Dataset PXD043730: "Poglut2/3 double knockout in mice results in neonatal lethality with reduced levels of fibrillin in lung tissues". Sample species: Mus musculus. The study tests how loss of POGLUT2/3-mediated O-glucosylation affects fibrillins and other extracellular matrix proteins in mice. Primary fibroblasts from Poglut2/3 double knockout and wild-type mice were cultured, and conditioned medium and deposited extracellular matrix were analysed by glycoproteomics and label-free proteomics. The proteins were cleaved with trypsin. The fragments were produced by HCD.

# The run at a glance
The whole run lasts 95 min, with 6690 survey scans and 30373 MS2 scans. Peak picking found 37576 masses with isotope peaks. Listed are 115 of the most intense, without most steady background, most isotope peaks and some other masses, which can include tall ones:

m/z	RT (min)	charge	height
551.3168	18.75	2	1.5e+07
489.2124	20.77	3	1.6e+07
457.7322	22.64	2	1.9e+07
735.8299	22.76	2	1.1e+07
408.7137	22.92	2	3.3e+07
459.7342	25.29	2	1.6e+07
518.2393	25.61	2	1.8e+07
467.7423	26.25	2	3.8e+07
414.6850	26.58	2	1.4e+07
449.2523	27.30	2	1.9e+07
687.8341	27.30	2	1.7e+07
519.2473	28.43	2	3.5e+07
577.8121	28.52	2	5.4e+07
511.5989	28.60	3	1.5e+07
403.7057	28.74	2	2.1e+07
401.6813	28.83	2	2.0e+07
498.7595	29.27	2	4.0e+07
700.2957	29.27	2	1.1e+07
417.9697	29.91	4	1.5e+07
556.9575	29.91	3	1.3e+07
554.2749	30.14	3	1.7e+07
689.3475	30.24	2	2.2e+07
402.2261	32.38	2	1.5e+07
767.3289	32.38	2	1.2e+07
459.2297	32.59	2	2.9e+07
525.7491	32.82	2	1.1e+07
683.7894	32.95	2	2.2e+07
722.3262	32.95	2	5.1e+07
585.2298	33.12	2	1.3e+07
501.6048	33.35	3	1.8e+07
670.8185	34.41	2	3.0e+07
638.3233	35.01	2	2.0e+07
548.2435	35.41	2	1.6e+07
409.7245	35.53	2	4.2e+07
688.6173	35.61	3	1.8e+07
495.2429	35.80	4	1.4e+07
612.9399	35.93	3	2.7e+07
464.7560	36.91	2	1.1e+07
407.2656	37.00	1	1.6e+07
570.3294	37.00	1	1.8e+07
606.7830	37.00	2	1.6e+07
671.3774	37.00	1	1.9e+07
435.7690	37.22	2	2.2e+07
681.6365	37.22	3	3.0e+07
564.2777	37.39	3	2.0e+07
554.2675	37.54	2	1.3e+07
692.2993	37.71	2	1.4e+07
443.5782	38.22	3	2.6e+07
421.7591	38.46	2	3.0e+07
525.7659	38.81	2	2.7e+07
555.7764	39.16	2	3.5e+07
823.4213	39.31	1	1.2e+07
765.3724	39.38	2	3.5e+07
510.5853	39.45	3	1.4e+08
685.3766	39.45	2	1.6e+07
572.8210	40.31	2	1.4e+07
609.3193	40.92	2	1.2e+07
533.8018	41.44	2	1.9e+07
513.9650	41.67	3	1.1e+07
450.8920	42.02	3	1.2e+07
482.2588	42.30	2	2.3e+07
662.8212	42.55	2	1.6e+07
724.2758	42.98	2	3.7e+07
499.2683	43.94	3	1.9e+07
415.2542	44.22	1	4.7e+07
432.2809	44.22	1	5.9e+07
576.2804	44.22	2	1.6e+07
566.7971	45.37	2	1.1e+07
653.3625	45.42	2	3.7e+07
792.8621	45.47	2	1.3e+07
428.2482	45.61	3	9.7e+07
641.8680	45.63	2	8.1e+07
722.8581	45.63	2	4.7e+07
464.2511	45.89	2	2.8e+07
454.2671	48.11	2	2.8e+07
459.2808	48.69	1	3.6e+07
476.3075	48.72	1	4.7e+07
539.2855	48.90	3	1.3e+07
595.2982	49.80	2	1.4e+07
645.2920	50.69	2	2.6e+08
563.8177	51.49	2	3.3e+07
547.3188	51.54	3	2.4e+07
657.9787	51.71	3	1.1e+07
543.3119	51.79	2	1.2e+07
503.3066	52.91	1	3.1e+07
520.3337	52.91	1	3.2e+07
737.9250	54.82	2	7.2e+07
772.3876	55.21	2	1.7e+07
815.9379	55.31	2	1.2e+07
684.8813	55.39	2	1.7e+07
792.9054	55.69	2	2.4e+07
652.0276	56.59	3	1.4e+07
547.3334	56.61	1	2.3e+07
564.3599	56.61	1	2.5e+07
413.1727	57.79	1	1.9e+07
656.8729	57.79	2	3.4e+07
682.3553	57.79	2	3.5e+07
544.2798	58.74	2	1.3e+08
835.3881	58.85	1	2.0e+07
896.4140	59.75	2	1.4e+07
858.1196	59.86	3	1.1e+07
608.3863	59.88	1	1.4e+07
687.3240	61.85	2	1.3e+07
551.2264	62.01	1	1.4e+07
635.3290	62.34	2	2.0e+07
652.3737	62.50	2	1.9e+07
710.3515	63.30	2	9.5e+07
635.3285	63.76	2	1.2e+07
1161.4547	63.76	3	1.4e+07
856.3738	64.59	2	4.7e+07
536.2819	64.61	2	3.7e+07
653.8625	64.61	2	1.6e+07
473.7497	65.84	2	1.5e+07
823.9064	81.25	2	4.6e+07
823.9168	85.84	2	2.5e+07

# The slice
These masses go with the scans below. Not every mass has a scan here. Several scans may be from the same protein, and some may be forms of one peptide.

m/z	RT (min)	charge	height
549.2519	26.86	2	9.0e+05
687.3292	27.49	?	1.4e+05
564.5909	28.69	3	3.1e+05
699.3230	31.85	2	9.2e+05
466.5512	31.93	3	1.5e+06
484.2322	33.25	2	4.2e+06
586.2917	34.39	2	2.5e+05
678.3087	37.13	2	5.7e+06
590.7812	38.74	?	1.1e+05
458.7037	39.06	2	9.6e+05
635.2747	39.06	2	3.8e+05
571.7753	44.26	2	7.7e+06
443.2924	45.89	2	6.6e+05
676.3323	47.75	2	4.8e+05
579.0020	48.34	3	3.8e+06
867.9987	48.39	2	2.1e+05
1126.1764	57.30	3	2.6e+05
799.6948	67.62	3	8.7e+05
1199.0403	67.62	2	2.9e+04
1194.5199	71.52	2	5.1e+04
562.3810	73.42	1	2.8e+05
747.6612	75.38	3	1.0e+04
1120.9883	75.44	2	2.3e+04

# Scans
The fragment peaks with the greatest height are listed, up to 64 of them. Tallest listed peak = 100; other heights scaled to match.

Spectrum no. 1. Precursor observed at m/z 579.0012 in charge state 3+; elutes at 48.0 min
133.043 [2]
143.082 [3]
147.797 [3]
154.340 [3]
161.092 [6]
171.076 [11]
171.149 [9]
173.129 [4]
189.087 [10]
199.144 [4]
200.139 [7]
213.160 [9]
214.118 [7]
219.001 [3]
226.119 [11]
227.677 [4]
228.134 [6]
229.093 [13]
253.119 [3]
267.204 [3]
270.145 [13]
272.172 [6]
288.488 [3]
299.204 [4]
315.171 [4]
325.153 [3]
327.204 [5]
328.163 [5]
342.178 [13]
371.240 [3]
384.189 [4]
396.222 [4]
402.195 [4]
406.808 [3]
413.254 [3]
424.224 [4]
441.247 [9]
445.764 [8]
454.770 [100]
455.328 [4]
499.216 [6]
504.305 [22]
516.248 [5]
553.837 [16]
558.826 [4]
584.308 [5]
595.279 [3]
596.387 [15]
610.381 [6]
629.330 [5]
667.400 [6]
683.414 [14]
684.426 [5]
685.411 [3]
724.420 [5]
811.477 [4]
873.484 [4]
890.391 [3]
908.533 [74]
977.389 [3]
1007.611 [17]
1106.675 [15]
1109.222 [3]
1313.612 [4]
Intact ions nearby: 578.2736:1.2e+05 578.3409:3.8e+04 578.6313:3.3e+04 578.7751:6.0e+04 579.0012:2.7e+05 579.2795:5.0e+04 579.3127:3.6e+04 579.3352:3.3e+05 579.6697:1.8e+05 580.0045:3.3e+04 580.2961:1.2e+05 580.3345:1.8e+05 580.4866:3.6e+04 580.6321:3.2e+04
Interpreted peaks: y2 +PR = 272.172 | y3 +V = 371.240 | y5 +PK = 596.387 | y6 +S = 683.414 | y7 +Q = 811.477 | y8 +P = 908.533 | y8++ = 454.770 | y9 +V = 1007.611 | y9++ = 504.305 | y10 +V = 1106.675 | y10++ = 553.837 | y11++ +I = 610.381 | y12++ +N = 667.400 | y13++ +N = 724.420 | b2 +ST = 189.087 | b4 +VN = 402.195 | b5 +N = 516.248 | b6 +I = 629.330 | y8-H2O++ = 445.764 | b2-H2O = 171.076 | b3-H2O = 270.145 | b4-H2O = 384.189 | b5-NH3 = 499.216 | a2 = 161.092 | internal VV-CO = 171.149 | internal VV = 199.144 | internal NI-CO = 200.139 | internal IV = 213.160 | internal VN = 214.118 | internal PQ = 226.119 | internal NI = 228.134 | internal NN = 229.093 | internal NIV = 327.204 | internal VNN = 328.163 | internal NNI = 342.178 | internal VNNI = 441.247
Leading candidate: STVNNIVVPQSPKVPR
Estimated probability: 99%
Could also be: -
From: Tissue factor pathway inhibitor (Tfpi, O54819)

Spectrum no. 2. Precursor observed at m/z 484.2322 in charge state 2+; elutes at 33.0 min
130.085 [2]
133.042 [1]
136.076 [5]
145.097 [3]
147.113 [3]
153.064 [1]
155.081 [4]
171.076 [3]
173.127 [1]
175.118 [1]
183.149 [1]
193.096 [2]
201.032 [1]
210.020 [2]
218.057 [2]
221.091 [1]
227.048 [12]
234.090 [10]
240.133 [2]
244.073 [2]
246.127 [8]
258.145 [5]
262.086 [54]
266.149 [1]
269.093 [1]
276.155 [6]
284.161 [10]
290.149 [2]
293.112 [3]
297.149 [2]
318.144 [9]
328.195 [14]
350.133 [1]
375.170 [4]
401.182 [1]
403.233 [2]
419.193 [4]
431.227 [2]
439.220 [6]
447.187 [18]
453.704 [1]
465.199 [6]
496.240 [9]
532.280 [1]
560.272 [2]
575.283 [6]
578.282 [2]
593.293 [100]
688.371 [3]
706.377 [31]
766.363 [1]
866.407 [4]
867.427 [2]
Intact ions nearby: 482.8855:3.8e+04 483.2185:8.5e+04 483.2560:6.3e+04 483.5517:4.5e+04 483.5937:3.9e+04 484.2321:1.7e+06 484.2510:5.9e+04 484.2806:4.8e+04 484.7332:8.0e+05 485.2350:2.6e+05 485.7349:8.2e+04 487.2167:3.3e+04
Interpreted peaks: y1 +K = 147.113 | y2 +E = 276.155 | y3 +Y = 439.220 | y4 +G = 496.240 | y5 +P = 593.293 | y5++ = 297.149 | y6 +I = 706.377 | y7 +C(cam) = 866.407 | b2 +TC(cam) = 262.086 | b3 +I = 375.170 | y1-NH3 = 130.085 | y2-H2O = 258.145 | y5-H2O = 575.283 | y6-H2O = 688.371 | b2-H2O = 244.073 | a2 = 234.090 | internal PG = 155.081 | internal GY-CO = 193.096 | internal GY = 221.091 | internal YE = 293.112 | internal PGY = 318.144 | internal GYE = 350.133 | internal IPGY = 431.227 | internal PGYE = 447.187 | imm(C(cam)) = 133.042 | imm(Y) = 136.076
Leading candidate: TC(cam)IPGYEK
Estimated probability: 99%
Could also be: -
From: Tissue factor pathway inhibitor (Tfpi, O54819)

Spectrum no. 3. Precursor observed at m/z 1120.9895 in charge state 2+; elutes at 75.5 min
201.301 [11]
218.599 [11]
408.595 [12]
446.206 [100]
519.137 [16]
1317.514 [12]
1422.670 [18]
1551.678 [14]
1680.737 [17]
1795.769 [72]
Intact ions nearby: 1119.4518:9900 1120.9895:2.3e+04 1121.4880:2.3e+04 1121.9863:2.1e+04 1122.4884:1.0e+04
Interpreted peaks: y4 = 446.206 | b13 = 1422.670 | b14 +E = 1551.678 | b15 +E = 1680.737 | b16 +D = 1795.769
Leading candidate: AASGAERPDFC(cam)FLEEDPGLC(cam)
Estimated probability: 60%
Could also be: -
From: Tissue factor pathway inhibitor (Tfpi, O54819), if the peptide is right

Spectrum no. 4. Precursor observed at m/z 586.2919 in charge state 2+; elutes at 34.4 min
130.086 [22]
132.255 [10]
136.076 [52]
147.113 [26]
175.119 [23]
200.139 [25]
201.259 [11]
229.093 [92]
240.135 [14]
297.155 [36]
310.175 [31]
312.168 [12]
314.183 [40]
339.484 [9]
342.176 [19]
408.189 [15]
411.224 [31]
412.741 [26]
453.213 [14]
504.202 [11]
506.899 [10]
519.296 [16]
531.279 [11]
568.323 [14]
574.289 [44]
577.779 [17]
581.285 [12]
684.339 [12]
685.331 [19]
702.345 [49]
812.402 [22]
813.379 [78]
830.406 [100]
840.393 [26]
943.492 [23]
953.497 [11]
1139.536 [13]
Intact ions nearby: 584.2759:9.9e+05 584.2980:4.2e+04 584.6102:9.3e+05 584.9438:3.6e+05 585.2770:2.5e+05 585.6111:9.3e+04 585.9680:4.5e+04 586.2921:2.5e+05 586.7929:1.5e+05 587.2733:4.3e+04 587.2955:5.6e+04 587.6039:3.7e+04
Interpreted peaks: y1 +K = 147.113 | y2 +Y = 310.175 | y3 +T = 411.224 | y4 +Y = 574.289 | y5 +Q = 702.345 | y6 +Q = 830.406 | y7 +I = 943.492 | b3 +GGN = 229.093 | b4 +I = 342.176 | y1-NH3 = 130.086 | y5-H2O = 684.339 | y6-H2O = 812.402 | y6-NH3 = 813.379 | b5-NH3 = 453.213 | a4 = 314.183 | precursor-NH3++ = 577.779 | imm(Y) = 136.076
Leading candidate: GGNIQQYTYK
Estimated probability: 99%
Could also be: -
From: Proteoglycan 4 (Prg4, Q9JM99)

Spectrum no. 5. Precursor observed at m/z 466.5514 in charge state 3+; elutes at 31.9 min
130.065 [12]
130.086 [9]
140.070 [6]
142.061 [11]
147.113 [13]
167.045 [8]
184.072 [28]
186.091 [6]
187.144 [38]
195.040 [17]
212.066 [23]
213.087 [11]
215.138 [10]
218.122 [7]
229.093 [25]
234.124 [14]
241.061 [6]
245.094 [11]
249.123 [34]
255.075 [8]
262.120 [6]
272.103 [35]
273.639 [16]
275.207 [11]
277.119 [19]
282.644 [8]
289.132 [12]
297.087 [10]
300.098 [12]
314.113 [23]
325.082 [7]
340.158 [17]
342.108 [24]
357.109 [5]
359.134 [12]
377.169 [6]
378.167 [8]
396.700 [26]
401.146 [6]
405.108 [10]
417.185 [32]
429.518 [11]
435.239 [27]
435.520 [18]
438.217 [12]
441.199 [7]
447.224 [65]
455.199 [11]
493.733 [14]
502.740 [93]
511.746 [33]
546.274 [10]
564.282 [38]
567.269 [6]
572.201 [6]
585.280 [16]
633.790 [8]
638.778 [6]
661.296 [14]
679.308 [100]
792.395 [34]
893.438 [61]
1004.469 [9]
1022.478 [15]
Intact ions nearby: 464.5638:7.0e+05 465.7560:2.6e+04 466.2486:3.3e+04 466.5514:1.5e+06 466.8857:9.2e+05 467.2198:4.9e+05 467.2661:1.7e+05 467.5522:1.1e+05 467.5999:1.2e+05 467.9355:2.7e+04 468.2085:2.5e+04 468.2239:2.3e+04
Interpreted peaks: y1 +K = 147.113 | y2 +K = 275.207 | y3 +C(cam) = 435.239 | y3++ = 218.122 | y4 +E = 564.282 | y4++ = 282.644 | y5 +D = 679.308 | y5++ = 340.158 | y6 +L = 792.395 | y6++ = 396.700 | y7 +T = 893.438 | y7++ = 447.224 | y8 +E = 1022.478 | y8++ = 511.746 | y9++ +F = 585.280 | b2 +NN = 229.093 | y1-NH3 = 130.086 | y4-H2O = 546.274 | y4-H2O++ = 273.639 | y5-H2O = 661.296 | y7-H2O++ = 438.217 | y8-H2O = 1004.469 | y8-H2O++ = 502.740 | y10-NH3++ = 633.790 | b2-NH3 = 212.066 | b3-NH3 = 359.134 | internal TL-CO = 187.144 | internal TL = 215.138 | internal NF-CO = 234.124 | internal FE-CO = 249.123 | internal NF = 262.120 | internal FE = 277.119 | internal C(cam)K = 289.132 | internal FET = 378.167 | internal DEC(cam) = 405.108
Leading candidate: NNFETLDEC(cam)KK
Estimated probability: 99%
Could also be: -
From: Tissue factor pathway inhibitor (Tfpi, O54819)

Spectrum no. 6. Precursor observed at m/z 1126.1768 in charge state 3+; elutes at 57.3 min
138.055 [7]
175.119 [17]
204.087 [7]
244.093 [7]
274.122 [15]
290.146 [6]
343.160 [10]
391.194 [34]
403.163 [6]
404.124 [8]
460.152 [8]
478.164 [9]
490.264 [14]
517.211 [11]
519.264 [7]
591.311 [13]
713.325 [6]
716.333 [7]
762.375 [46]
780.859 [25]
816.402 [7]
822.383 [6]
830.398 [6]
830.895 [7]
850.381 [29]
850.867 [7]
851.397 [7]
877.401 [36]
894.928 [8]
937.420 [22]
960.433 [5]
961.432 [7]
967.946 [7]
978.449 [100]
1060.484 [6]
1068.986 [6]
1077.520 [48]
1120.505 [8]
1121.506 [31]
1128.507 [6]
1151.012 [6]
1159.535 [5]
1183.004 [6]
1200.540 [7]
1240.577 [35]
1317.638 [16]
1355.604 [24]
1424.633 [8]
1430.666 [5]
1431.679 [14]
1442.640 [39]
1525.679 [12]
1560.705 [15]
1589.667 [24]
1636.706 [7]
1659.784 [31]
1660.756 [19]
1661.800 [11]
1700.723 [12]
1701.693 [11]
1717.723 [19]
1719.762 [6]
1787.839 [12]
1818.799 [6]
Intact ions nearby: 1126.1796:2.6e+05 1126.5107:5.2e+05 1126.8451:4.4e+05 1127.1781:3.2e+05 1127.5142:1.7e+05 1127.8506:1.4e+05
Interpreted peaks: y1 +R = 175.119 | y2 +D = 290.146 | y3 +T = 391.194 | y4 +V = 490.264 | y5 +T = 591.311 | y7 +GN = 762.375 | y8 +D = 877.401 | y9 +T = 978.449 | y10 +V = 1077.520 | y11 +Y = 1240.577 | y12 +D = 1355.604 | y13 +S = 1442.640 | y14 +M(ox) = 1589.667 | y15 +Q = 1717.723 | y20++ = 1128.507 | y26++ = 1430.666 | b2 +IC(cam) = 274.122 | b3 +E = 403.163 | b4 +N = 517.211 | b6 +PV = 713.325 | b7 +H = 850.381 | b8 +S = 937.420 | b10 +PS = 1121.506 | b12 +PV = 1317.638 | b13 +N = 1431.679 | b13++ = 716.333 | b14 +E = 1560.705 | b14++ = 780.859 | b15 +V = 1659.784 | b15++ = 830.398 | b16 +Q = 1787.839 | b17++ +M(ox) = 967.946 | b19++ +SD = 1068.986 | y9-H2O = 960.433 | y9-NH3 = 961.432 | y10-NH3 = 1060.484 | y13-H2O = 1424.633 | y14-CH4SO = 1525.679 | y15-NH3 = 1700.723 | y15-NH3++ = 850.867 | b11-H2O = 1200.540 | precursor-NH3+++ = 1120.505 | internal EN = 244.093 | internal VNE = 343.160 | internal C(cam)EN = 404.124 | internal QM(ox)SD = 478.164 | b15++ isotope = 830.895
Leading candidate: IC(cam)ENPVHSPSPVNEVQM(ox)SDYVTDGNTVTDR
Estimated probability: 99%
Could also be: -
From: Tissue factor pathway inhibitor (Tfpi, O54819)

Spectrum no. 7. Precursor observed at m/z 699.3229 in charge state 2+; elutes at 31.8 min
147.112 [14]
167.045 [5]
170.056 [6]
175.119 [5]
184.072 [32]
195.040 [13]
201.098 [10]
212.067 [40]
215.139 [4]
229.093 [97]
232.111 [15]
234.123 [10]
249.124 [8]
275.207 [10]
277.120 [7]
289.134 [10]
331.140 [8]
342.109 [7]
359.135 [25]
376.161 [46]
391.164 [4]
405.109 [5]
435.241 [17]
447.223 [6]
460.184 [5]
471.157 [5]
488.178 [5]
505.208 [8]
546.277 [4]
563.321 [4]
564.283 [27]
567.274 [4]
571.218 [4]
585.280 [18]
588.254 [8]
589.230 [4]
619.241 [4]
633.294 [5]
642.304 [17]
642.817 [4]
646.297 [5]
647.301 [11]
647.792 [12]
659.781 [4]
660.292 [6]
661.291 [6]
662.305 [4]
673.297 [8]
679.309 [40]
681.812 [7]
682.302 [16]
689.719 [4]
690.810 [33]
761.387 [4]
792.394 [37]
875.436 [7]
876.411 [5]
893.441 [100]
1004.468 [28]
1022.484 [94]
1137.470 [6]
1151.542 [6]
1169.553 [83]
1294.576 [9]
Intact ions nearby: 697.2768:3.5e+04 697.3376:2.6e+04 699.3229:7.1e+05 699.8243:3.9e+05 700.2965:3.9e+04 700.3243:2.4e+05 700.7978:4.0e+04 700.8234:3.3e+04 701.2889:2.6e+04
Same neutral mass as scan 5, in a different charge state and at about the same time. Shared peaks include scan 5's y3, y4, y5, y6, y7, y7++, y8 and y9++.
Interpreted peaks: y1 +K = 147.112 | y2 +K = 275.207 | y3 +C(cam) = 435.241 | y4 +E = 564.283 | y5 +D = 679.309 | y6 +L = 792.394 | y7 +T = 893.441 | y7++ = 447.223 | y8 +E = 1022.484 | y9 +F = 1169.553 | y9++ = 585.280 | y10++ +N = 642.304 | b2 +NN = 229.093 | b3 +F = 376.161 | b4 +E = 505.208 | y4-H2O = 546.277 | y5-H2O = 661.291 | y7-H2O = 875.436 | y7-NH3 = 876.411 | y8-H2O = 1004.468 | y9-H2O = 1151.542 | y10-H2O++ = 633.294 | b2-NH3 = 212.067 | b3-NH3 = 359.135 | b4-NH3 = 488.178 | b5-NH3 = 589.230 | a2 = 201.098 | precursor-NH3++ = 690.810 | internal TL = 215.139 | internal FE-CO = 249.124 | internal FE = 277.120 | internal C(cam)K = 289.134 | internal NFE = 391.164 | internal DEC(cam) = 405.109
Leading candidate: NNFETLDEC(cam)KK
Estimated probability: 99%
Could also be: -
From: Tissue factor pathway inhibitor (Tfpi, O54819)

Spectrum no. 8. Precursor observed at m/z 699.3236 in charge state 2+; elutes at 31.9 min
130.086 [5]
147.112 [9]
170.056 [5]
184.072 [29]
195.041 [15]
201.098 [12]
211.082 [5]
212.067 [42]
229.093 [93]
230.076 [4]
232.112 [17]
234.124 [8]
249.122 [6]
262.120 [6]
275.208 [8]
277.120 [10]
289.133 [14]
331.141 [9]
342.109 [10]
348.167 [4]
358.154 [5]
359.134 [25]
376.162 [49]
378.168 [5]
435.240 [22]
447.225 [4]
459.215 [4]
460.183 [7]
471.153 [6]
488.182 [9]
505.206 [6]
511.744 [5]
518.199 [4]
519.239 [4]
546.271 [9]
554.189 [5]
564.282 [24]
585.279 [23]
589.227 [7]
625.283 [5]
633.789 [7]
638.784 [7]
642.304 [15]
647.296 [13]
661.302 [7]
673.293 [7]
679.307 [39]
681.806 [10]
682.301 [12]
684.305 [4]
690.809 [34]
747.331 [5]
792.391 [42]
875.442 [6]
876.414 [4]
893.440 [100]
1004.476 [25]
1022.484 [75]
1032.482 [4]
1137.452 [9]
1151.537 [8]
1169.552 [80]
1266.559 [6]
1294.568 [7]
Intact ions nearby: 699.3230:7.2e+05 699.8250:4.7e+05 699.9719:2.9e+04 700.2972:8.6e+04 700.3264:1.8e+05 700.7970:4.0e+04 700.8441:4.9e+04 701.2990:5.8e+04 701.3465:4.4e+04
The same neutral mass as scan 5, at another charge and at about the same time. The peaks in common include that scan's y4, y5, y6, y7, y7++, y8, y8++ and y9++.
Interpreted peaks: y1 +K = 147.112 | y2 +K = 275.208 | y3 +C(cam) = 435.240 | y4 +E = 564.282 | y5 +D = 679.307 | y6 +L = 792.391 | y7 +T = 893.440 | y7++ = 447.225 | y8 +E = 1022.484 | y8++ = 511.744 | y9 +F = 1169.552 | y9++ = 585.279 | y10++ +N = 642.304 | b2 +NN = 229.093 | b3 +F = 376.162 | b4 +E = 505.206 | y1-NH3 = 130.086 | y4-H2O = 546.271 | y5-H2O = 661.302 | y7-NH3 = 876.414 | y8-H2O = 1004.476 | y9-H2O = 1151.537 | y10-NH3 = 1266.559 | y10-NH3++ = 633.789 | b2-H2O = 211.082 | b2-NH3 = 212.067 | b3-H2O = 358.154 | b3-NH3 = 359.134 | b4-NH3 = 488.182 | b5-NH3 = 589.227 | a2 = 201.098 | a3 = 348.167 | precursor-NH3++ = 690.809 | internal NF-CO = 234.124 | internal FE-CO = 249.122 | internal NF = 262.120 | internal FE = 277.120 | internal C(cam)K = 289.133 | internal FET = 378.168
Leading candidate: NNFETLDEC(cam)KK
Estimated probability: 99%
Could also be: -
From: Tissue factor pathway inhibitor (Tfpi, O54819)

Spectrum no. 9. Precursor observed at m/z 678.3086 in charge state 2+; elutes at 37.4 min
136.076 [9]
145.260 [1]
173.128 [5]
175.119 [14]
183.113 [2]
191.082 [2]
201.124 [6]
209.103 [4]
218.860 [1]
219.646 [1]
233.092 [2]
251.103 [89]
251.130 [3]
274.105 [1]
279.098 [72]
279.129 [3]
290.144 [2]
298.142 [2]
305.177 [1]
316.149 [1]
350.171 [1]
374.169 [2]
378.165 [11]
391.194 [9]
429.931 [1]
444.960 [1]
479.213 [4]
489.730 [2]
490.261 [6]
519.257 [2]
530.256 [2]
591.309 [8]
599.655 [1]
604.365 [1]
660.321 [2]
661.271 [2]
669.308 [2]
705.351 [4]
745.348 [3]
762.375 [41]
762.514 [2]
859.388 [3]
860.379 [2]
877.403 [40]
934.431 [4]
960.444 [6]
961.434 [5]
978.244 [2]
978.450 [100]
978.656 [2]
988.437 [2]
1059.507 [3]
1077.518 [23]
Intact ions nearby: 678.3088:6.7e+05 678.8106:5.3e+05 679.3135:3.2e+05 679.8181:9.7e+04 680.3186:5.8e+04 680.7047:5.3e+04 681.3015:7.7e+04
Against scan 6, the neutral mass is about 2020.91 Da lighter. Shared peaks include scan 6's y2, y3, y4, y5, y7, y8, y9 and y10.
Interpreted peaks: y1 +R = 175.119 | y2 +D = 290.144 | y3 +T = 391.194 | y4 +V = 490.261 | y5 +T = 591.309 | y6 +N = 705.351 | y7 +G = 762.375 | y8 +D = 877.403 | y9 +T = 978.450 | y9++ = 489.730 | y10 +V = 1077.518 | b2 +DY = 279.098 | b3 +V = 378.165 | b4 +T = 479.213 | y3-NH3 = 374.169 | y7-NH3 = 745.348 | y8-H2O = 859.388 | y8-NH3 = 860.379 | y9-H2O = 960.444 | y10-H2O = 1059.507 | y10-H2O++ = 530.256 | a2 = 251.103 | a3 = 350.171 | precursor-H2O++ = 669.308 | internal VT-CO = 173.128 | internal VT-H2O = 183.113 | internal VT = 201.124 | internal TDG = 274.105 | internal VTD-H2O = 298.142 | internal VTD = 316.149 | imm(Y) = 136.076
Leading candidate: DYVTDGNTVTDR
Estimated probability: 99%
Could also be: -
From: Tissue factor pathway inhibitor (Tfpi, O54819)

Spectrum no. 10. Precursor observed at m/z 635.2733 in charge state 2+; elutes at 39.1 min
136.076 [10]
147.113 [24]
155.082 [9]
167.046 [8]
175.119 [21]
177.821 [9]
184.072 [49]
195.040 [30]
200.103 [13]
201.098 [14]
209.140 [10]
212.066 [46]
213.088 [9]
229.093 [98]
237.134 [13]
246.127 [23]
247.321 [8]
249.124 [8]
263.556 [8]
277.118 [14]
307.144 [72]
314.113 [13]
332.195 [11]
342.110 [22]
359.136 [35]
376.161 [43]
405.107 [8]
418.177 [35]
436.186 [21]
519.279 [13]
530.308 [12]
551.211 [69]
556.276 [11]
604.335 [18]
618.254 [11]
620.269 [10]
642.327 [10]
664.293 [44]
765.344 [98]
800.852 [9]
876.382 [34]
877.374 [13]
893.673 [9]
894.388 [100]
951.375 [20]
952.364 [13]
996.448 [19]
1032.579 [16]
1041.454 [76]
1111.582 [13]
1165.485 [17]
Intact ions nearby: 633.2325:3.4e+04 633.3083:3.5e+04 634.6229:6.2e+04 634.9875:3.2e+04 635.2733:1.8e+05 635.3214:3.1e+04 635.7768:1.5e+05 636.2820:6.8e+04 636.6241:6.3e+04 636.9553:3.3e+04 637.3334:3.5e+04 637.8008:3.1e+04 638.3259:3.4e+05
Relative to scan 7, this peptide measures about 128.10 Da lighter. Recurring here: that scan's b2, b3 and y1. Moved by the same mass: scan 7's y3 to 307.144 (y2 here), y4 to 436.186 (y3 here), y5 to 551.211 (y4 here), y6 to 664.293 (y5 here), y7 to 765.344 (y6 here).
Interpreted peaks: y1 +K = 147.113 | y2 +C(cam) = 307.144 | y3 +E = 436.186 | y4 +D = 551.211 | y5 +L = 664.293 | y6 +T = 765.344 | y7 +E = 894.388 | y8 +F = 1041.454 | b2 +NN = 229.093 | b3 +F = 376.161 | y3-H2O = 418.177 | y7-H2O = 876.382 | b2-NH3 = 212.066 | b3-NH3 = 359.136 | a2 = 201.098 | internal FE-CO = 249.124 | internal FE = 277.118 | internal DEC(cam) = 405.107
Leading candidate: NNFETLDEC(cam)K
Estimated probability: 99%
Could also be: -
From: Tissue factor pathway inhibitor (Tfpi, O54819)

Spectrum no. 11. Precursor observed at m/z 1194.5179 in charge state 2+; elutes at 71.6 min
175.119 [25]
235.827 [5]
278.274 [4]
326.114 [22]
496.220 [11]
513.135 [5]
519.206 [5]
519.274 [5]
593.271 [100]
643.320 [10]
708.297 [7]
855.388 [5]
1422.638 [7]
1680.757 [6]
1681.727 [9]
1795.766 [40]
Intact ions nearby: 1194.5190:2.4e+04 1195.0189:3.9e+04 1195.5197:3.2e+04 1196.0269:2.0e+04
Interpreted peaks: y1 +R = 175.119 | y2 +C(triox) = 326.114 | y4 +GL = 496.220 | y5 +P = 593.271 | y6 +D = 708.297 | b7 = 643.320 | b9 +PD = 855.388 | b13 = 1422.638 | b15 +EE = 1680.757 | b16 +D = 1795.766
Leading candidate: AASGAERPDFC(cam)FLEEDPGLC(triox)R
Estimated probability: 40%
Could also be: -
From: Tissue factor pathway inhibitor (Tfpi, O54819), if the peptide is right

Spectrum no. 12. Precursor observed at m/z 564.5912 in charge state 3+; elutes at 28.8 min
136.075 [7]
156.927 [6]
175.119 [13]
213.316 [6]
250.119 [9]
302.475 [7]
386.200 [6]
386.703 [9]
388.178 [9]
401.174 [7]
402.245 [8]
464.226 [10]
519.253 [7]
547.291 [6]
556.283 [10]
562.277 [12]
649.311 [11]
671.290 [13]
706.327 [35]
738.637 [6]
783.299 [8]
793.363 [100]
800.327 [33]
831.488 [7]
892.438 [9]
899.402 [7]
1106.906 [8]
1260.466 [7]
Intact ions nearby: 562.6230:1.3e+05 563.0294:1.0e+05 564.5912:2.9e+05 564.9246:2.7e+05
Interpreted peaks: y1 +R = 175.119 | y3 +NL = 402.245 | y4 +C(cam) = 562.277 | y5 +S = 649.311 | y6 +G = 706.327 | y7 +S = 793.363 | y8 +V = 892.438 | b5 = 671.290 | b6 +E = 800.327 | b7 +V = 899.402 | y7-H2O++ = 388.178 | b6-NH3 = 783.299 | a2 = 250.119 | imm(Y) = 136.075
Leading candidate: NYHQQEVSGSC(cam)NLR
Estimated probability: 99%
Could also be: -
From: C-C motif chemokine 25 (Ccl25, O35903)

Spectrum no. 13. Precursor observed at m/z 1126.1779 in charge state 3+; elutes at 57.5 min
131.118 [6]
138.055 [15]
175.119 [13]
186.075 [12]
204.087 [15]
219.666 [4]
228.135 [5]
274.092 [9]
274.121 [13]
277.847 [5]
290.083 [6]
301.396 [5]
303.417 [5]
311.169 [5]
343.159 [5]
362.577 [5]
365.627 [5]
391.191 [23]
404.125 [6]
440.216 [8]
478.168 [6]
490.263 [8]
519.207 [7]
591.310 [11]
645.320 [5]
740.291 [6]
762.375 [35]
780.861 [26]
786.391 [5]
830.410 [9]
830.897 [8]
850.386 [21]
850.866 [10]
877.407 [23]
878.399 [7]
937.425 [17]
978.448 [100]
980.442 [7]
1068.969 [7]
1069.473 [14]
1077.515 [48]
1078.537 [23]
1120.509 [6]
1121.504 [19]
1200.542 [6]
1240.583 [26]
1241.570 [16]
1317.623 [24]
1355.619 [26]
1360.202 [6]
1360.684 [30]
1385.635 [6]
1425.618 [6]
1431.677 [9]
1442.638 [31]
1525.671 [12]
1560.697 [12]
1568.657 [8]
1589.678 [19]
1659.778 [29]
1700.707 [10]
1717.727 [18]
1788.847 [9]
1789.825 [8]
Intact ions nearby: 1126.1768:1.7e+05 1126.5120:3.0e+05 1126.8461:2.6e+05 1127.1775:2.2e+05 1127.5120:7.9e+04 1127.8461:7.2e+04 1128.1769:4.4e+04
The same precursor as scan 6 and at about the same time. Shared peaks include that scan's y8, y9, y10, y11, y12, y13, y14 and y15.
Interpreted peaks: y1 +R = 175.119 | y3 +TD = 391.191 | y4 +V = 490.263 | y5 +T = 591.310 | y7 +GN = 762.375 | y8 +D = 877.407 | y9 +T = 978.448 | y10 +V = 1077.515 | y11 +Y = 1240.583 | y12 +D = 1355.619 | y13 +S = 1442.638 | y14 +M(ox) = 1589.678 | y15 +Q = 1717.727 | b2 +IC(cam) = 274.121 | b7 = 850.386 | b8 +S = 937.425 | b10 +PS = 1121.504 | b12 +PV = 1317.623 | b13 +N = 1431.677 | b14 +E = 1560.697 | b14++ = 780.861 | b15 +V = 1659.778 | b19++ = 1068.969 | y13-NH3 = 1425.618 | y14-CH4SO = 1525.671 | y15-NH3 = 1700.707 | y15-NH3++ = 850.866 | b11-H2O = 1200.542 | b22-H2O++ = 1241.570 | precursor-NH3+++ = 1120.509 | internal VQ = 228.135 | internal C(cam)E = 290.083 | internal NPV = 311.169 | internal VNE = 343.159 | internal C(cam)EN = 404.125 | internal ENPV = 440.216 | b19++ isotope = 1069.473
Leading candidate: IC(cam)ENPVHSPSPVNEVQM(ox)SDYVTDGNTVTDR
Estimated probability: 99%
Could also be: -
From: Tissue factor pathway inhibitor (Tfpi, O54819)

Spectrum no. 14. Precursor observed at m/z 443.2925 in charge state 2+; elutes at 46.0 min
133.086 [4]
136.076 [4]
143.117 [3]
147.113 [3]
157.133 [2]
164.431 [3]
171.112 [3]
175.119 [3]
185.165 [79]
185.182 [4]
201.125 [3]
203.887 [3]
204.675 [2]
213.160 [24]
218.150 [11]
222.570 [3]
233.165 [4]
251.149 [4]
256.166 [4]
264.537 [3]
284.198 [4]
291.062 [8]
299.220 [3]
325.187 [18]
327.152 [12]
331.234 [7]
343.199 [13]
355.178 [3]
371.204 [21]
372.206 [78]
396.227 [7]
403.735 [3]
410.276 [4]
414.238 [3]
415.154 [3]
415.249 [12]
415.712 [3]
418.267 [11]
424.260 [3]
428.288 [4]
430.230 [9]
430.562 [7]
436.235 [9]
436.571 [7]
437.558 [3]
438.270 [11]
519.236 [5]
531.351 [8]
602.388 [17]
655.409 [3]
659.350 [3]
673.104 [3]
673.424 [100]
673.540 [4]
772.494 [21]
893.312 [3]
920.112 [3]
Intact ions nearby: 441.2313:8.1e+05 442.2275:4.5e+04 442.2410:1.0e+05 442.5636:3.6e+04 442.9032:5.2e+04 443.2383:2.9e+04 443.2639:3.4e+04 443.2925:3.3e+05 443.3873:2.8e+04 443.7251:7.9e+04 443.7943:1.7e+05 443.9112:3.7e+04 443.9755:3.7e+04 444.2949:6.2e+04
Interpreted peaks: y1 +K = 147.113 | y2 +A = 218.150 | y3 +I = 331.234 | y4 +S = 418.267 | y5 +L = 531.351 | y6 +A = 602.388 | y7 +A = 673.424 | y8 +V = 772.494 | b2 +IV = 213.160 | b3 +A = 284.198 | y2-NH3 = 201.125 | y7-H2O = 655.409 | a2 = 185.165 | internal VA-CO = 143.117 | internal VA = 171.112 | internal AAL = 256.166 | internal AALS = 343.199
Leading candidate: IVAALSIAK
Estimated probability: 99%
Could also be: -
From: Proteoglycan 4 (Prg4, Q9JM99)

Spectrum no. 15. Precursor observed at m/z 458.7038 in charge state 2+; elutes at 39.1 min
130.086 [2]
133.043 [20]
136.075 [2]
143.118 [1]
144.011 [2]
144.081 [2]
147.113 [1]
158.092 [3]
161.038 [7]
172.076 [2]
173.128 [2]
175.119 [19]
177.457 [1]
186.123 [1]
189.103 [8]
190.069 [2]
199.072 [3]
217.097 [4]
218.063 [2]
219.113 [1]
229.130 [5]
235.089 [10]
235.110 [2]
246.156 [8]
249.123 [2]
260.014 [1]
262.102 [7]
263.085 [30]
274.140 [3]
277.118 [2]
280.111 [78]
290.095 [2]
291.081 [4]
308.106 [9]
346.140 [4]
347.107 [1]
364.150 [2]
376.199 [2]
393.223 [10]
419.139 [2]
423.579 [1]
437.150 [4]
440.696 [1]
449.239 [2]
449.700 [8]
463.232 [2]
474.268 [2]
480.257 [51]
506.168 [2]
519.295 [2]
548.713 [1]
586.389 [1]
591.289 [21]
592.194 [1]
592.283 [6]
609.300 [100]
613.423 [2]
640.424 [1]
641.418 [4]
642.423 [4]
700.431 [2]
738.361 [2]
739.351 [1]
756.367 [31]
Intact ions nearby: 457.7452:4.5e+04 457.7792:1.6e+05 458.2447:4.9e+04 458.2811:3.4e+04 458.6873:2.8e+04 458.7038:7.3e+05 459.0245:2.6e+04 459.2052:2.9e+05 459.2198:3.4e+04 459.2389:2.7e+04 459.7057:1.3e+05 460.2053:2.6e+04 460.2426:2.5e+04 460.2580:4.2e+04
Interpreted peaks: y1 +R = 175.119 | y2 +A = 246.156 | y3 +F = 393.223 | y4 +S = 480.257 | y5 +E = 609.300 | y6 +F = 756.367 | b2 +C(cam)F = 308.106 | b3 +E = 437.150 | y1-NH3 = 158.092 | y2-NH3 = 229.130 | y3-NH3 = 376.199 | y4-NH3 = 463.232 | y5-H2O = 591.289 | y6-H2O = 738.361 | b2-H2O = 290.095 | b3-H2O = 419.139 | b4-H2O = 506.168 | a1 = 133.043 | a2 = 280.111 | precursor-H2O++ = 449.700 | internal SF-H2O = 217.097 | internal FA = 219.113 | internal SF = 235.110 | internal FE-CO = 249.123 | internal FE = 277.118 | internal FES-H2O = 346.140 | internal FES = 364.150
Leading candidate: C(cam)FESFAR
Estimated probability: 99%
Could also be: -
From: Proteoglycan 4 (Prg4, Q9JM99)

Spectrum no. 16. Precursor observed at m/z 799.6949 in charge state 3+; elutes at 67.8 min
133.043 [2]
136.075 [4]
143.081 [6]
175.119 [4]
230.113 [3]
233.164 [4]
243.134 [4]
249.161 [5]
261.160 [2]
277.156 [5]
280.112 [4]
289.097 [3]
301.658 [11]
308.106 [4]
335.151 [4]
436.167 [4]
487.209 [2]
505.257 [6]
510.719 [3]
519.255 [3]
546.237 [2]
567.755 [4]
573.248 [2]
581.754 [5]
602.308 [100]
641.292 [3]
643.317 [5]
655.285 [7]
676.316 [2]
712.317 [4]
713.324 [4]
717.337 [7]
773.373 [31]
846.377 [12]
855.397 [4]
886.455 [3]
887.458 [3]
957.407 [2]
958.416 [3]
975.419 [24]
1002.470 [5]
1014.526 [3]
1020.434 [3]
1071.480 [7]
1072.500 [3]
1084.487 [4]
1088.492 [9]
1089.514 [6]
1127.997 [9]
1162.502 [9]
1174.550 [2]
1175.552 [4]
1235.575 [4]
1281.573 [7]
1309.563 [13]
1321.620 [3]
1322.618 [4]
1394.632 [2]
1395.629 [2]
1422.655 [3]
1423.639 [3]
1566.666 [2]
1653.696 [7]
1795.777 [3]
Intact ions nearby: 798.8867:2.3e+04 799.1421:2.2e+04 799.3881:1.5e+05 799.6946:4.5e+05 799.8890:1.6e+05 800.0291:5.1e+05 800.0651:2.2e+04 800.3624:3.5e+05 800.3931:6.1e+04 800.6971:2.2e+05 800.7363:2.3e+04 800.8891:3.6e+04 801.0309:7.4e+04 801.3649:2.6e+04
Interpreted peaks: y1 +R = 175.119 | y2 +C(cam) = 335.151 | y4 +GL = 505.257 | y5 +P = 602.308 | y5++ = 301.658 | y6 +D = 717.337 | y7 +E = 846.377 | y8 +E = 975.419 | y9 +L = 1088.492 | y10 +F = 1235.575 | y11 +C(cam) = 1395.629 | y18++ = 1084.487 | y19++ +S = 1127.997 | b2 +AA = 143.081 | b3 +S = 230.113 | b6 +GAE = 487.209 | b7 +R = 643.317 | b9 +PD = 855.397 | b10 +F = 1002.470 | b11 +C(cam) = 1162.502 | b11++ = 581.754 | b12 +F = 1309.563 | b12++ = 655.285 | b13 +L = 1422.655 | b16 +EED = 1795.777 | y8-H2O = 957.407 | y9-NH3 = 1071.480 | b11-NH3++ = 573.248 | a12 = 1281.573 | internal FL-CO = 233.164 | internal LE = 243.134 | internal FL = 261.160 | internal FC(cam)-CO = 280.112 | internal FC(cam) = 308.106 | imm(C(cam)) = 133.043 | y8-H2O isotope = 958.416
Leading candidate: AASGAERPDFC(cam)FLEEDPGLC(cam)R
Estimated probability: 99%
Could also be: -
From: Tissue factor pathway inhibitor (Tfpi, O54819)

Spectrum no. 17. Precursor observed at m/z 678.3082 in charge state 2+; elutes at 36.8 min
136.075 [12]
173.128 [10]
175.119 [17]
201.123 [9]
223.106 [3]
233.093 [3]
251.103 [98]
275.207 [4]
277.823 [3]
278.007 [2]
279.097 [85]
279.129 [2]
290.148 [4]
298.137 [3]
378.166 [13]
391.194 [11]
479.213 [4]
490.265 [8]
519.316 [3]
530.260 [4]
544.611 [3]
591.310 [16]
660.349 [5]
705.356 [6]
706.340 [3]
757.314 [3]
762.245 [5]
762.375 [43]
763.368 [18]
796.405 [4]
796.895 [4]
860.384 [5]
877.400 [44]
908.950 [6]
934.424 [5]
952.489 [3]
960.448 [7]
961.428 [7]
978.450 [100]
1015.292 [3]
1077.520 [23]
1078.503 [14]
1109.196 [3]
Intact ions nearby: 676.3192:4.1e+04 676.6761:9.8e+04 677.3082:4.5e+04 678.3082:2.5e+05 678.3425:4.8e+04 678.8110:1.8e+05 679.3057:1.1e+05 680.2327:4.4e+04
The same precursor as scan 9. The peaks in common include scan 9's y3, y4, y5, y6, y7, y8, y9 and y10.
Interpreted peaks: y1 +R = 175.119 | y2 +D = 290.148 | y3 +T = 391.194 | y4 +V = 490.265 | y5 +T = 591.310 | y6 +N = 705.356 | y7 +G = 762.375 | y8 +D = 877.400 | y9 +T = 978.450 | y10 +V = 1077.520 | b2 +DY = 279.097 | b3 +V = 378.166 | b4 +T = 479.213 | y9-H2O = 960.448 | y9-NH3 = 961.428 | y10-H2O++ = 530.260 | a2 = 251.103 | internal VT-CO = 173.128 | internal VT = 201.123 | imm(Y) = 136.075
Leading candidate: DYVTDGNTVTDR
Estimated probability: 99%
Could also be: -
From: Tissue factor pathway inhibitor (Tfpi, O54819)

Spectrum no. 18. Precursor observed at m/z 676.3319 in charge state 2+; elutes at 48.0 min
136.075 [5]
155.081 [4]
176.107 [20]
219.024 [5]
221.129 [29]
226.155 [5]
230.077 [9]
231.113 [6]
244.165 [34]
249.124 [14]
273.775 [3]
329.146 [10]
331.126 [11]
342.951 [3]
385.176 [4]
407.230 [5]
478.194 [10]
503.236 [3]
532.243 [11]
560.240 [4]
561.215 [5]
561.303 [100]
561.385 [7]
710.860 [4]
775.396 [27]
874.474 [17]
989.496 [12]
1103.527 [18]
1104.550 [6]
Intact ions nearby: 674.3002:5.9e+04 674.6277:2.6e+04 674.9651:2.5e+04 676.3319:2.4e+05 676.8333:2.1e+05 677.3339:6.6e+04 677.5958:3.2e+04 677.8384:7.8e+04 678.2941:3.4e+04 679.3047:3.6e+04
Interpreted peaks: y2 +PK = 244.165 | y3 +Y = 407.230 | y5 +PG = 561.303 | y7 +VD = 775.396 | y8 +V = 874.474 | y9 +D = 989.496 | y10 +N = 1103.527 | b2 +FT = 249.124 | b4 +ND = 478.194 | y2-H2O = 226.155 | b2-H2O = 231.113 | b5-NH3 = 560.240 | a2 = 221.129 | internal PG = 155.081 | internal ND = 230.077 | internal NDV = 329.146 | internal TND = 331.126 | imm(Y) = 136.075
Leading candidate: FTNDVVDPGYPK
Estimated probability: 99%
Could also be: -
From: Proteoglycan 4 (Prg4, Q9JM99)

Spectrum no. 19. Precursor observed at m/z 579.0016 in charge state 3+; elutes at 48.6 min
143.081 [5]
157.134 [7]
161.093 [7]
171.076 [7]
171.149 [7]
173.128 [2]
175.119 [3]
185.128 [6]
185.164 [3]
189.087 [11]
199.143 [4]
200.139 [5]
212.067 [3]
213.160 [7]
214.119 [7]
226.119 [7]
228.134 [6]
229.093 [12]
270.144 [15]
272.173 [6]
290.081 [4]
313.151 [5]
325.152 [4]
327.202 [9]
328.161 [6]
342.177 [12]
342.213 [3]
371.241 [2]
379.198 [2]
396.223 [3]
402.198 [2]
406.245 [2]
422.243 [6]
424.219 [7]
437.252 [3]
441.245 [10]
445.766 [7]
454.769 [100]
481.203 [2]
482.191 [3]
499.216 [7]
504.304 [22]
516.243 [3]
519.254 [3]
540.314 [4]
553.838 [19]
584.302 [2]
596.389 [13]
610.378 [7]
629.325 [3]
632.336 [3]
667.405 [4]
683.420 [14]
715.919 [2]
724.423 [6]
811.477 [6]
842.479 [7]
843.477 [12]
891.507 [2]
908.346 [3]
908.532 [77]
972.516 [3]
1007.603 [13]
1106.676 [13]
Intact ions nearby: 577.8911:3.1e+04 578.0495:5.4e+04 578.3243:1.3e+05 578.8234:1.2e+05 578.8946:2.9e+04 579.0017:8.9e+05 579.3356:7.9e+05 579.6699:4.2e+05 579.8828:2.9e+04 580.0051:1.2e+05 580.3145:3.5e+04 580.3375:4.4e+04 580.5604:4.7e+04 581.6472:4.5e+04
Same precursor as scan 1. Recurring here: that scan's y8++, y9, y9++, y10, y10++, y11++, y12++ and y13++.
Interpreted peaks: y1 +R = 175.119 | y2 +P = 272.173 | y3 +V = 371.241 | y5 +PK = 596.389 | y6 +S = 683.420 | y6++ = 342.213 | y7 +Q = 811.477 | y7++ = 406.245 | y8 +P = 908.532 | y8++ = 454.769 | y9 +V = 1007.603 | y9++ = 504.304 | y10 +V = 1106.676 | y10++ = 553.838 | y11++ +I = 610.378 | y12++ +N = 667.405 | y13++ +N = 724.423 | b2 +ST = 189.087 | b4 +VN = 402.198 | b5 +N = 516.243 | b6 +I = 629.325 | y8-NH3 = 891.507 | y8-H2O++ = 445.766 | b2-H2O = 171.076 | b3-H2O = 270.144 | b5-NH3 = 499.216 | a2 = 161.093 | internal VV-CO = 171.149 | internal IV-CO = 185.164 | internal VV = 199.143 | internal NI-CO = 200.139 | internal IV = 213.160 | internal VN = 214.119 | internal PQ = 226.119 | internal NI = 228.134 | internal NN = 229.093 | internal PQS = 313.151 | internal NIV = 327.202 | internal VNN = 328.161 | internal NNI = 342.177 | internal VNNI = 441.245
Leading candidate: STVNNIVVPQSPKVPR
Estimated probability: 99%
Could also be: -
From: Tissue factor pathway inhibitor (Tfpi, O54819)

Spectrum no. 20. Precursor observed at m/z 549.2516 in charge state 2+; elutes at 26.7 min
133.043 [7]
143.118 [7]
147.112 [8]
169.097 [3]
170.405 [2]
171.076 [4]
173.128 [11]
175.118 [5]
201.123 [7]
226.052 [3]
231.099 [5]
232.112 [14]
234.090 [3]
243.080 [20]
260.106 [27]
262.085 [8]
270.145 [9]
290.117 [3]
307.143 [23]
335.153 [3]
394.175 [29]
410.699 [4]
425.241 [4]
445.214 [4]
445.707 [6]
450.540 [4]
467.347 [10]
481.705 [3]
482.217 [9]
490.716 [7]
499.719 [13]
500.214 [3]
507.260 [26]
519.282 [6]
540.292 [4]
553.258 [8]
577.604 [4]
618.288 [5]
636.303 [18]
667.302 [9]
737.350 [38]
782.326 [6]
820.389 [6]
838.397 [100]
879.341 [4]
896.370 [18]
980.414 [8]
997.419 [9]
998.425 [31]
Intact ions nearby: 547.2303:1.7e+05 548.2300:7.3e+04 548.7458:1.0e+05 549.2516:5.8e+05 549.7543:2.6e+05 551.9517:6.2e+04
Interpreted peaks: y1 +K = 147.112 | y2 +C(cam) = 307.143 | y3 +S = 394.175 | y4 +L = 507.260 | y5 +E = 636.303 | y6 +T = 737.350 | y7 +T = 838.397 | y8 +C(cam) = 998.425 | y8++ = 499.719 | b2 +VC(cam) = 260.106 | y2-NH3 = 290.117 | y5-H2O = 618.288 | y7-H2O = 820.389 | y7-H2O++ = 410.699 | y8-H2O = 980.414 | y8-H2O++ = 490.716 | a2 = 232.112 | internal LS-CO = 173.128 | internal LS = 201.123 | internal TE = 231.099 | internal C(cam)T-CO = 234.090 | internal C(cam)T = 262.085 | imm(C(cam)) = 133.043
Leading candidate: VC(cam)TTELSC(cam)K
Estimated probability: 99%
Could also be: -
From: a variant or close relative of Proteoglycan 4 (Prg4, Q9JM99)

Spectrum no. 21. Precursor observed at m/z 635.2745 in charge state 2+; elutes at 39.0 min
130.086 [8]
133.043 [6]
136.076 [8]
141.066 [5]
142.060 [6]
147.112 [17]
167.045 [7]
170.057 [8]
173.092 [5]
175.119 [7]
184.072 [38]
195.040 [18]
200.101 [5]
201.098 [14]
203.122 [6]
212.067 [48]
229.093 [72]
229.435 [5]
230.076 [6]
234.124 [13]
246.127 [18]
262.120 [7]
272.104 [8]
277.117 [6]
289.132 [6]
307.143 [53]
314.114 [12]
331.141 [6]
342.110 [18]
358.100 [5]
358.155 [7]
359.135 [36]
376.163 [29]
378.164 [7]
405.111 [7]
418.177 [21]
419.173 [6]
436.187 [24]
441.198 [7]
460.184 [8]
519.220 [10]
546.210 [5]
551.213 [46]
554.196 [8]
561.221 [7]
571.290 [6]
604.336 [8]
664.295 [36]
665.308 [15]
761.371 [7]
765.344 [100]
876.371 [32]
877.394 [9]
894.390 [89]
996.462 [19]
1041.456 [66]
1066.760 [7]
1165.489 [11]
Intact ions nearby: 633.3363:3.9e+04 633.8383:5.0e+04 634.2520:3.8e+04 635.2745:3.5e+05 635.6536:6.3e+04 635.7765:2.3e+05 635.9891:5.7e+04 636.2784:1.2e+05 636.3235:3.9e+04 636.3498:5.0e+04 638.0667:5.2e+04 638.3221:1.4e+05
The same precursor as scan 10 and at about the same time. Recurring here: scan 10's y1, y2, y3, y4, y5, y6, y7 and y8.
Interpreted peaks: y1 +K = 147.112 | y2 +C(cam) = 307.143 | y3 +E = 436.187 | y4 +D = 551.213 | y5 +L = 664.295 | y6 +T = 765.344 | y7 +E = 894.390 | y8 +F = 1041.456 | b2 +NN = 229.093 | b3 +F = 376.163 | y1-NH3 = 130.086 | y2-H2O = 289.132 | y3-H2O = 418.177 | y7-H2O = 876.371 | b2-NH3 = 212.067 | b3-H2O = 358.155 | b3-NH3 = 359.135 | a2 = 201.098 | internal NF-CO = 234.124 | internal NF = 262.120 | internal FE = 277.117 | internal FET = 378.164 | imm(C(cam)) = 133.043
Leading candidate: NNFETLDEC(cam)K
Estimated probability: 99%
Could also be: -
From: Tissue factor pathway inhibitor (Tfpi, O54819)

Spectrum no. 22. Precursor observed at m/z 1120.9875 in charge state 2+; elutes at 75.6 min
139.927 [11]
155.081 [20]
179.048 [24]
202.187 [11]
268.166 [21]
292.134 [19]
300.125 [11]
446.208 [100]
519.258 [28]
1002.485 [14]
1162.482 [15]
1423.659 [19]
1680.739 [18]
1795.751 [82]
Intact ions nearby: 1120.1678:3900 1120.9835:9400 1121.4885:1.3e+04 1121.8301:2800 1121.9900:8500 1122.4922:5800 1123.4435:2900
Compared with scan 16, the neutral mass is about 156.10 Da lighter. Recurring here: that scan's b11 and b16. Shifted by that mass: that scan's y2 to 179.048 (y1 here), y5 to 446.208 (y4 here).
Interpreted peaks: y1 +C(cam) = 179.048 | y2 +L = 292.134 | y4 +PG = 446.208 | b11 = 1162.482 | b15 = 1680.739 | b16 +D = 1795.751 | internal PG = 155.081 | internal PGL = 268.166
Leading candidate: AASGAERPDFC(cam)FLEEDPGLC(cam)
Estimated probability: 90%
Could also be: -
From: Tissue factor pathway inhibitor (Tfpi, O54819)

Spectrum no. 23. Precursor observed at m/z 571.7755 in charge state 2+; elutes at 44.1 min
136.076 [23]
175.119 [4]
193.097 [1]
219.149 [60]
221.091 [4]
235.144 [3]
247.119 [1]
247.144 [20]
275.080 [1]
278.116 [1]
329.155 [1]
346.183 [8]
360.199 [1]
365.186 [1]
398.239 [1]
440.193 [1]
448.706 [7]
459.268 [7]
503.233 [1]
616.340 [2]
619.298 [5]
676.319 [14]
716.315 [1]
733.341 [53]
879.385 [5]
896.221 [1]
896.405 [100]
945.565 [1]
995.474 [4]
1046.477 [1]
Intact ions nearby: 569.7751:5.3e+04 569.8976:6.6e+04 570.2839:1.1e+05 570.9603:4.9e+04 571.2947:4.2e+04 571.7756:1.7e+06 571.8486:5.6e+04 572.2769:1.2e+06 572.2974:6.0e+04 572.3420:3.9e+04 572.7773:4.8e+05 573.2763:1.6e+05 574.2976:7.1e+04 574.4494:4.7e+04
Interpreted peaks: y1 +R = 175.119 | y3 +GN = 346.183 | y4 +L = 459.268 | y5 +C(cam) = 619.298 | y6 +G = 676.319 | y7 +G = 733.341 | y8 +Y = 896.405 | y8++ = 448.706 | y9 +V = 995.474 | b2 +FV = 247.144 | y3-NH3 = 329.155 | y7-NH3 = 716.315 | y8-NH3 = 879.385 | y8-NH3++ = 440.193 | a2 = 219.149 | internal YG-CO = 193.097 | internal YG = 221.091 | internal GGC(cam) = 275.080 | internal YGG = 278.116 | imm(Y) = 136.076
Leading candidate: FVYGGC(cam)LGNR
Estimated probability: 99%
Could also be: -
From: Tissue factor pathway inhibitor (Tfpi, O54819)

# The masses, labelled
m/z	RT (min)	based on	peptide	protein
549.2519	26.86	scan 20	VC(cam)TTELSC(cam)K	a variant or close relative of Prg4
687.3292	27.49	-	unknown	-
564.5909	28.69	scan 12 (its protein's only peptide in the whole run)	NYHQQEVSGSC(cam)NLR	Ccl25 (rests on one peptide)
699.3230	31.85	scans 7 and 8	NNFETLDEC(cam)KK	Tfpi
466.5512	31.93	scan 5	NNFETLDEC(cam)KK	Tfpi
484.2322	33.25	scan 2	TC(cam)IPGYEK	Tfpi
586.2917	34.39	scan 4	GGNIQQYTYK	Prg4
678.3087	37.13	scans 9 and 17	DYVTDGNTVTDR	Tfpi
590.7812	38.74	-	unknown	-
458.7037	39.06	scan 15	C(cam)FESFAR	Prg4
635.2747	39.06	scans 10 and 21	NNFETLDEC(cam)K	Tfpi
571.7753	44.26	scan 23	FVYGGC(cam)LGNR	Tfpi
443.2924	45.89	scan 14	IVAALSIAK	Prg4
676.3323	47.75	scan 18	FTNDVVDPGYPK	Prg4
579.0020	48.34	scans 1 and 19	STVNNIVVPQSPKVPR	Tfpi
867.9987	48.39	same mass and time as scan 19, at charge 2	STVNNIVVPQSPKVPR	Tfpi
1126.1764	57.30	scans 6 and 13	IC(cam)ENPVHSPSPVNEVQM(ox)SDYVTDGNTVTDR	Tfpi
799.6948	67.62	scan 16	AASGAERPDFC(cam)FLEEDPGLC(cam)R	Tfpi
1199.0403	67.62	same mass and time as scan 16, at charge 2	AASGAERPDFC(cam)FLEEDPGLC(cam)R	Tfpi
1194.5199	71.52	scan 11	AASGAERPDFC(cam)FLEEDPGLC(triox)R (only a guess)	Tfpi, if the peptide is right
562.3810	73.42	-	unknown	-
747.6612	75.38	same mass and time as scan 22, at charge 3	AASGAERPDFC(cam)FLEEDPGLC(cam)	Tfpi
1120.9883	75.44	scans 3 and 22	AASGAERPDFC(cam)FLEEDPGLC(cam)	Tfpi

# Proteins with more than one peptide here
- Scans 1, 2, 5, 6, 7, 8, 9, 10, 13, 16, 17, 19, 21, 22 and 23: 9 peptides of Tissue factor pathway inhibitor (Tfpi, O54819). These scans cover residues 99-106, 111-131 and 149-215 of its 306 residues. Scans 3 and 11 may belong here too.
- Scans 4, 14, 15, 18 and 20: 5 peptides of Proteoglycan 4 (Prg4, Q9JM99) or of its close relatives.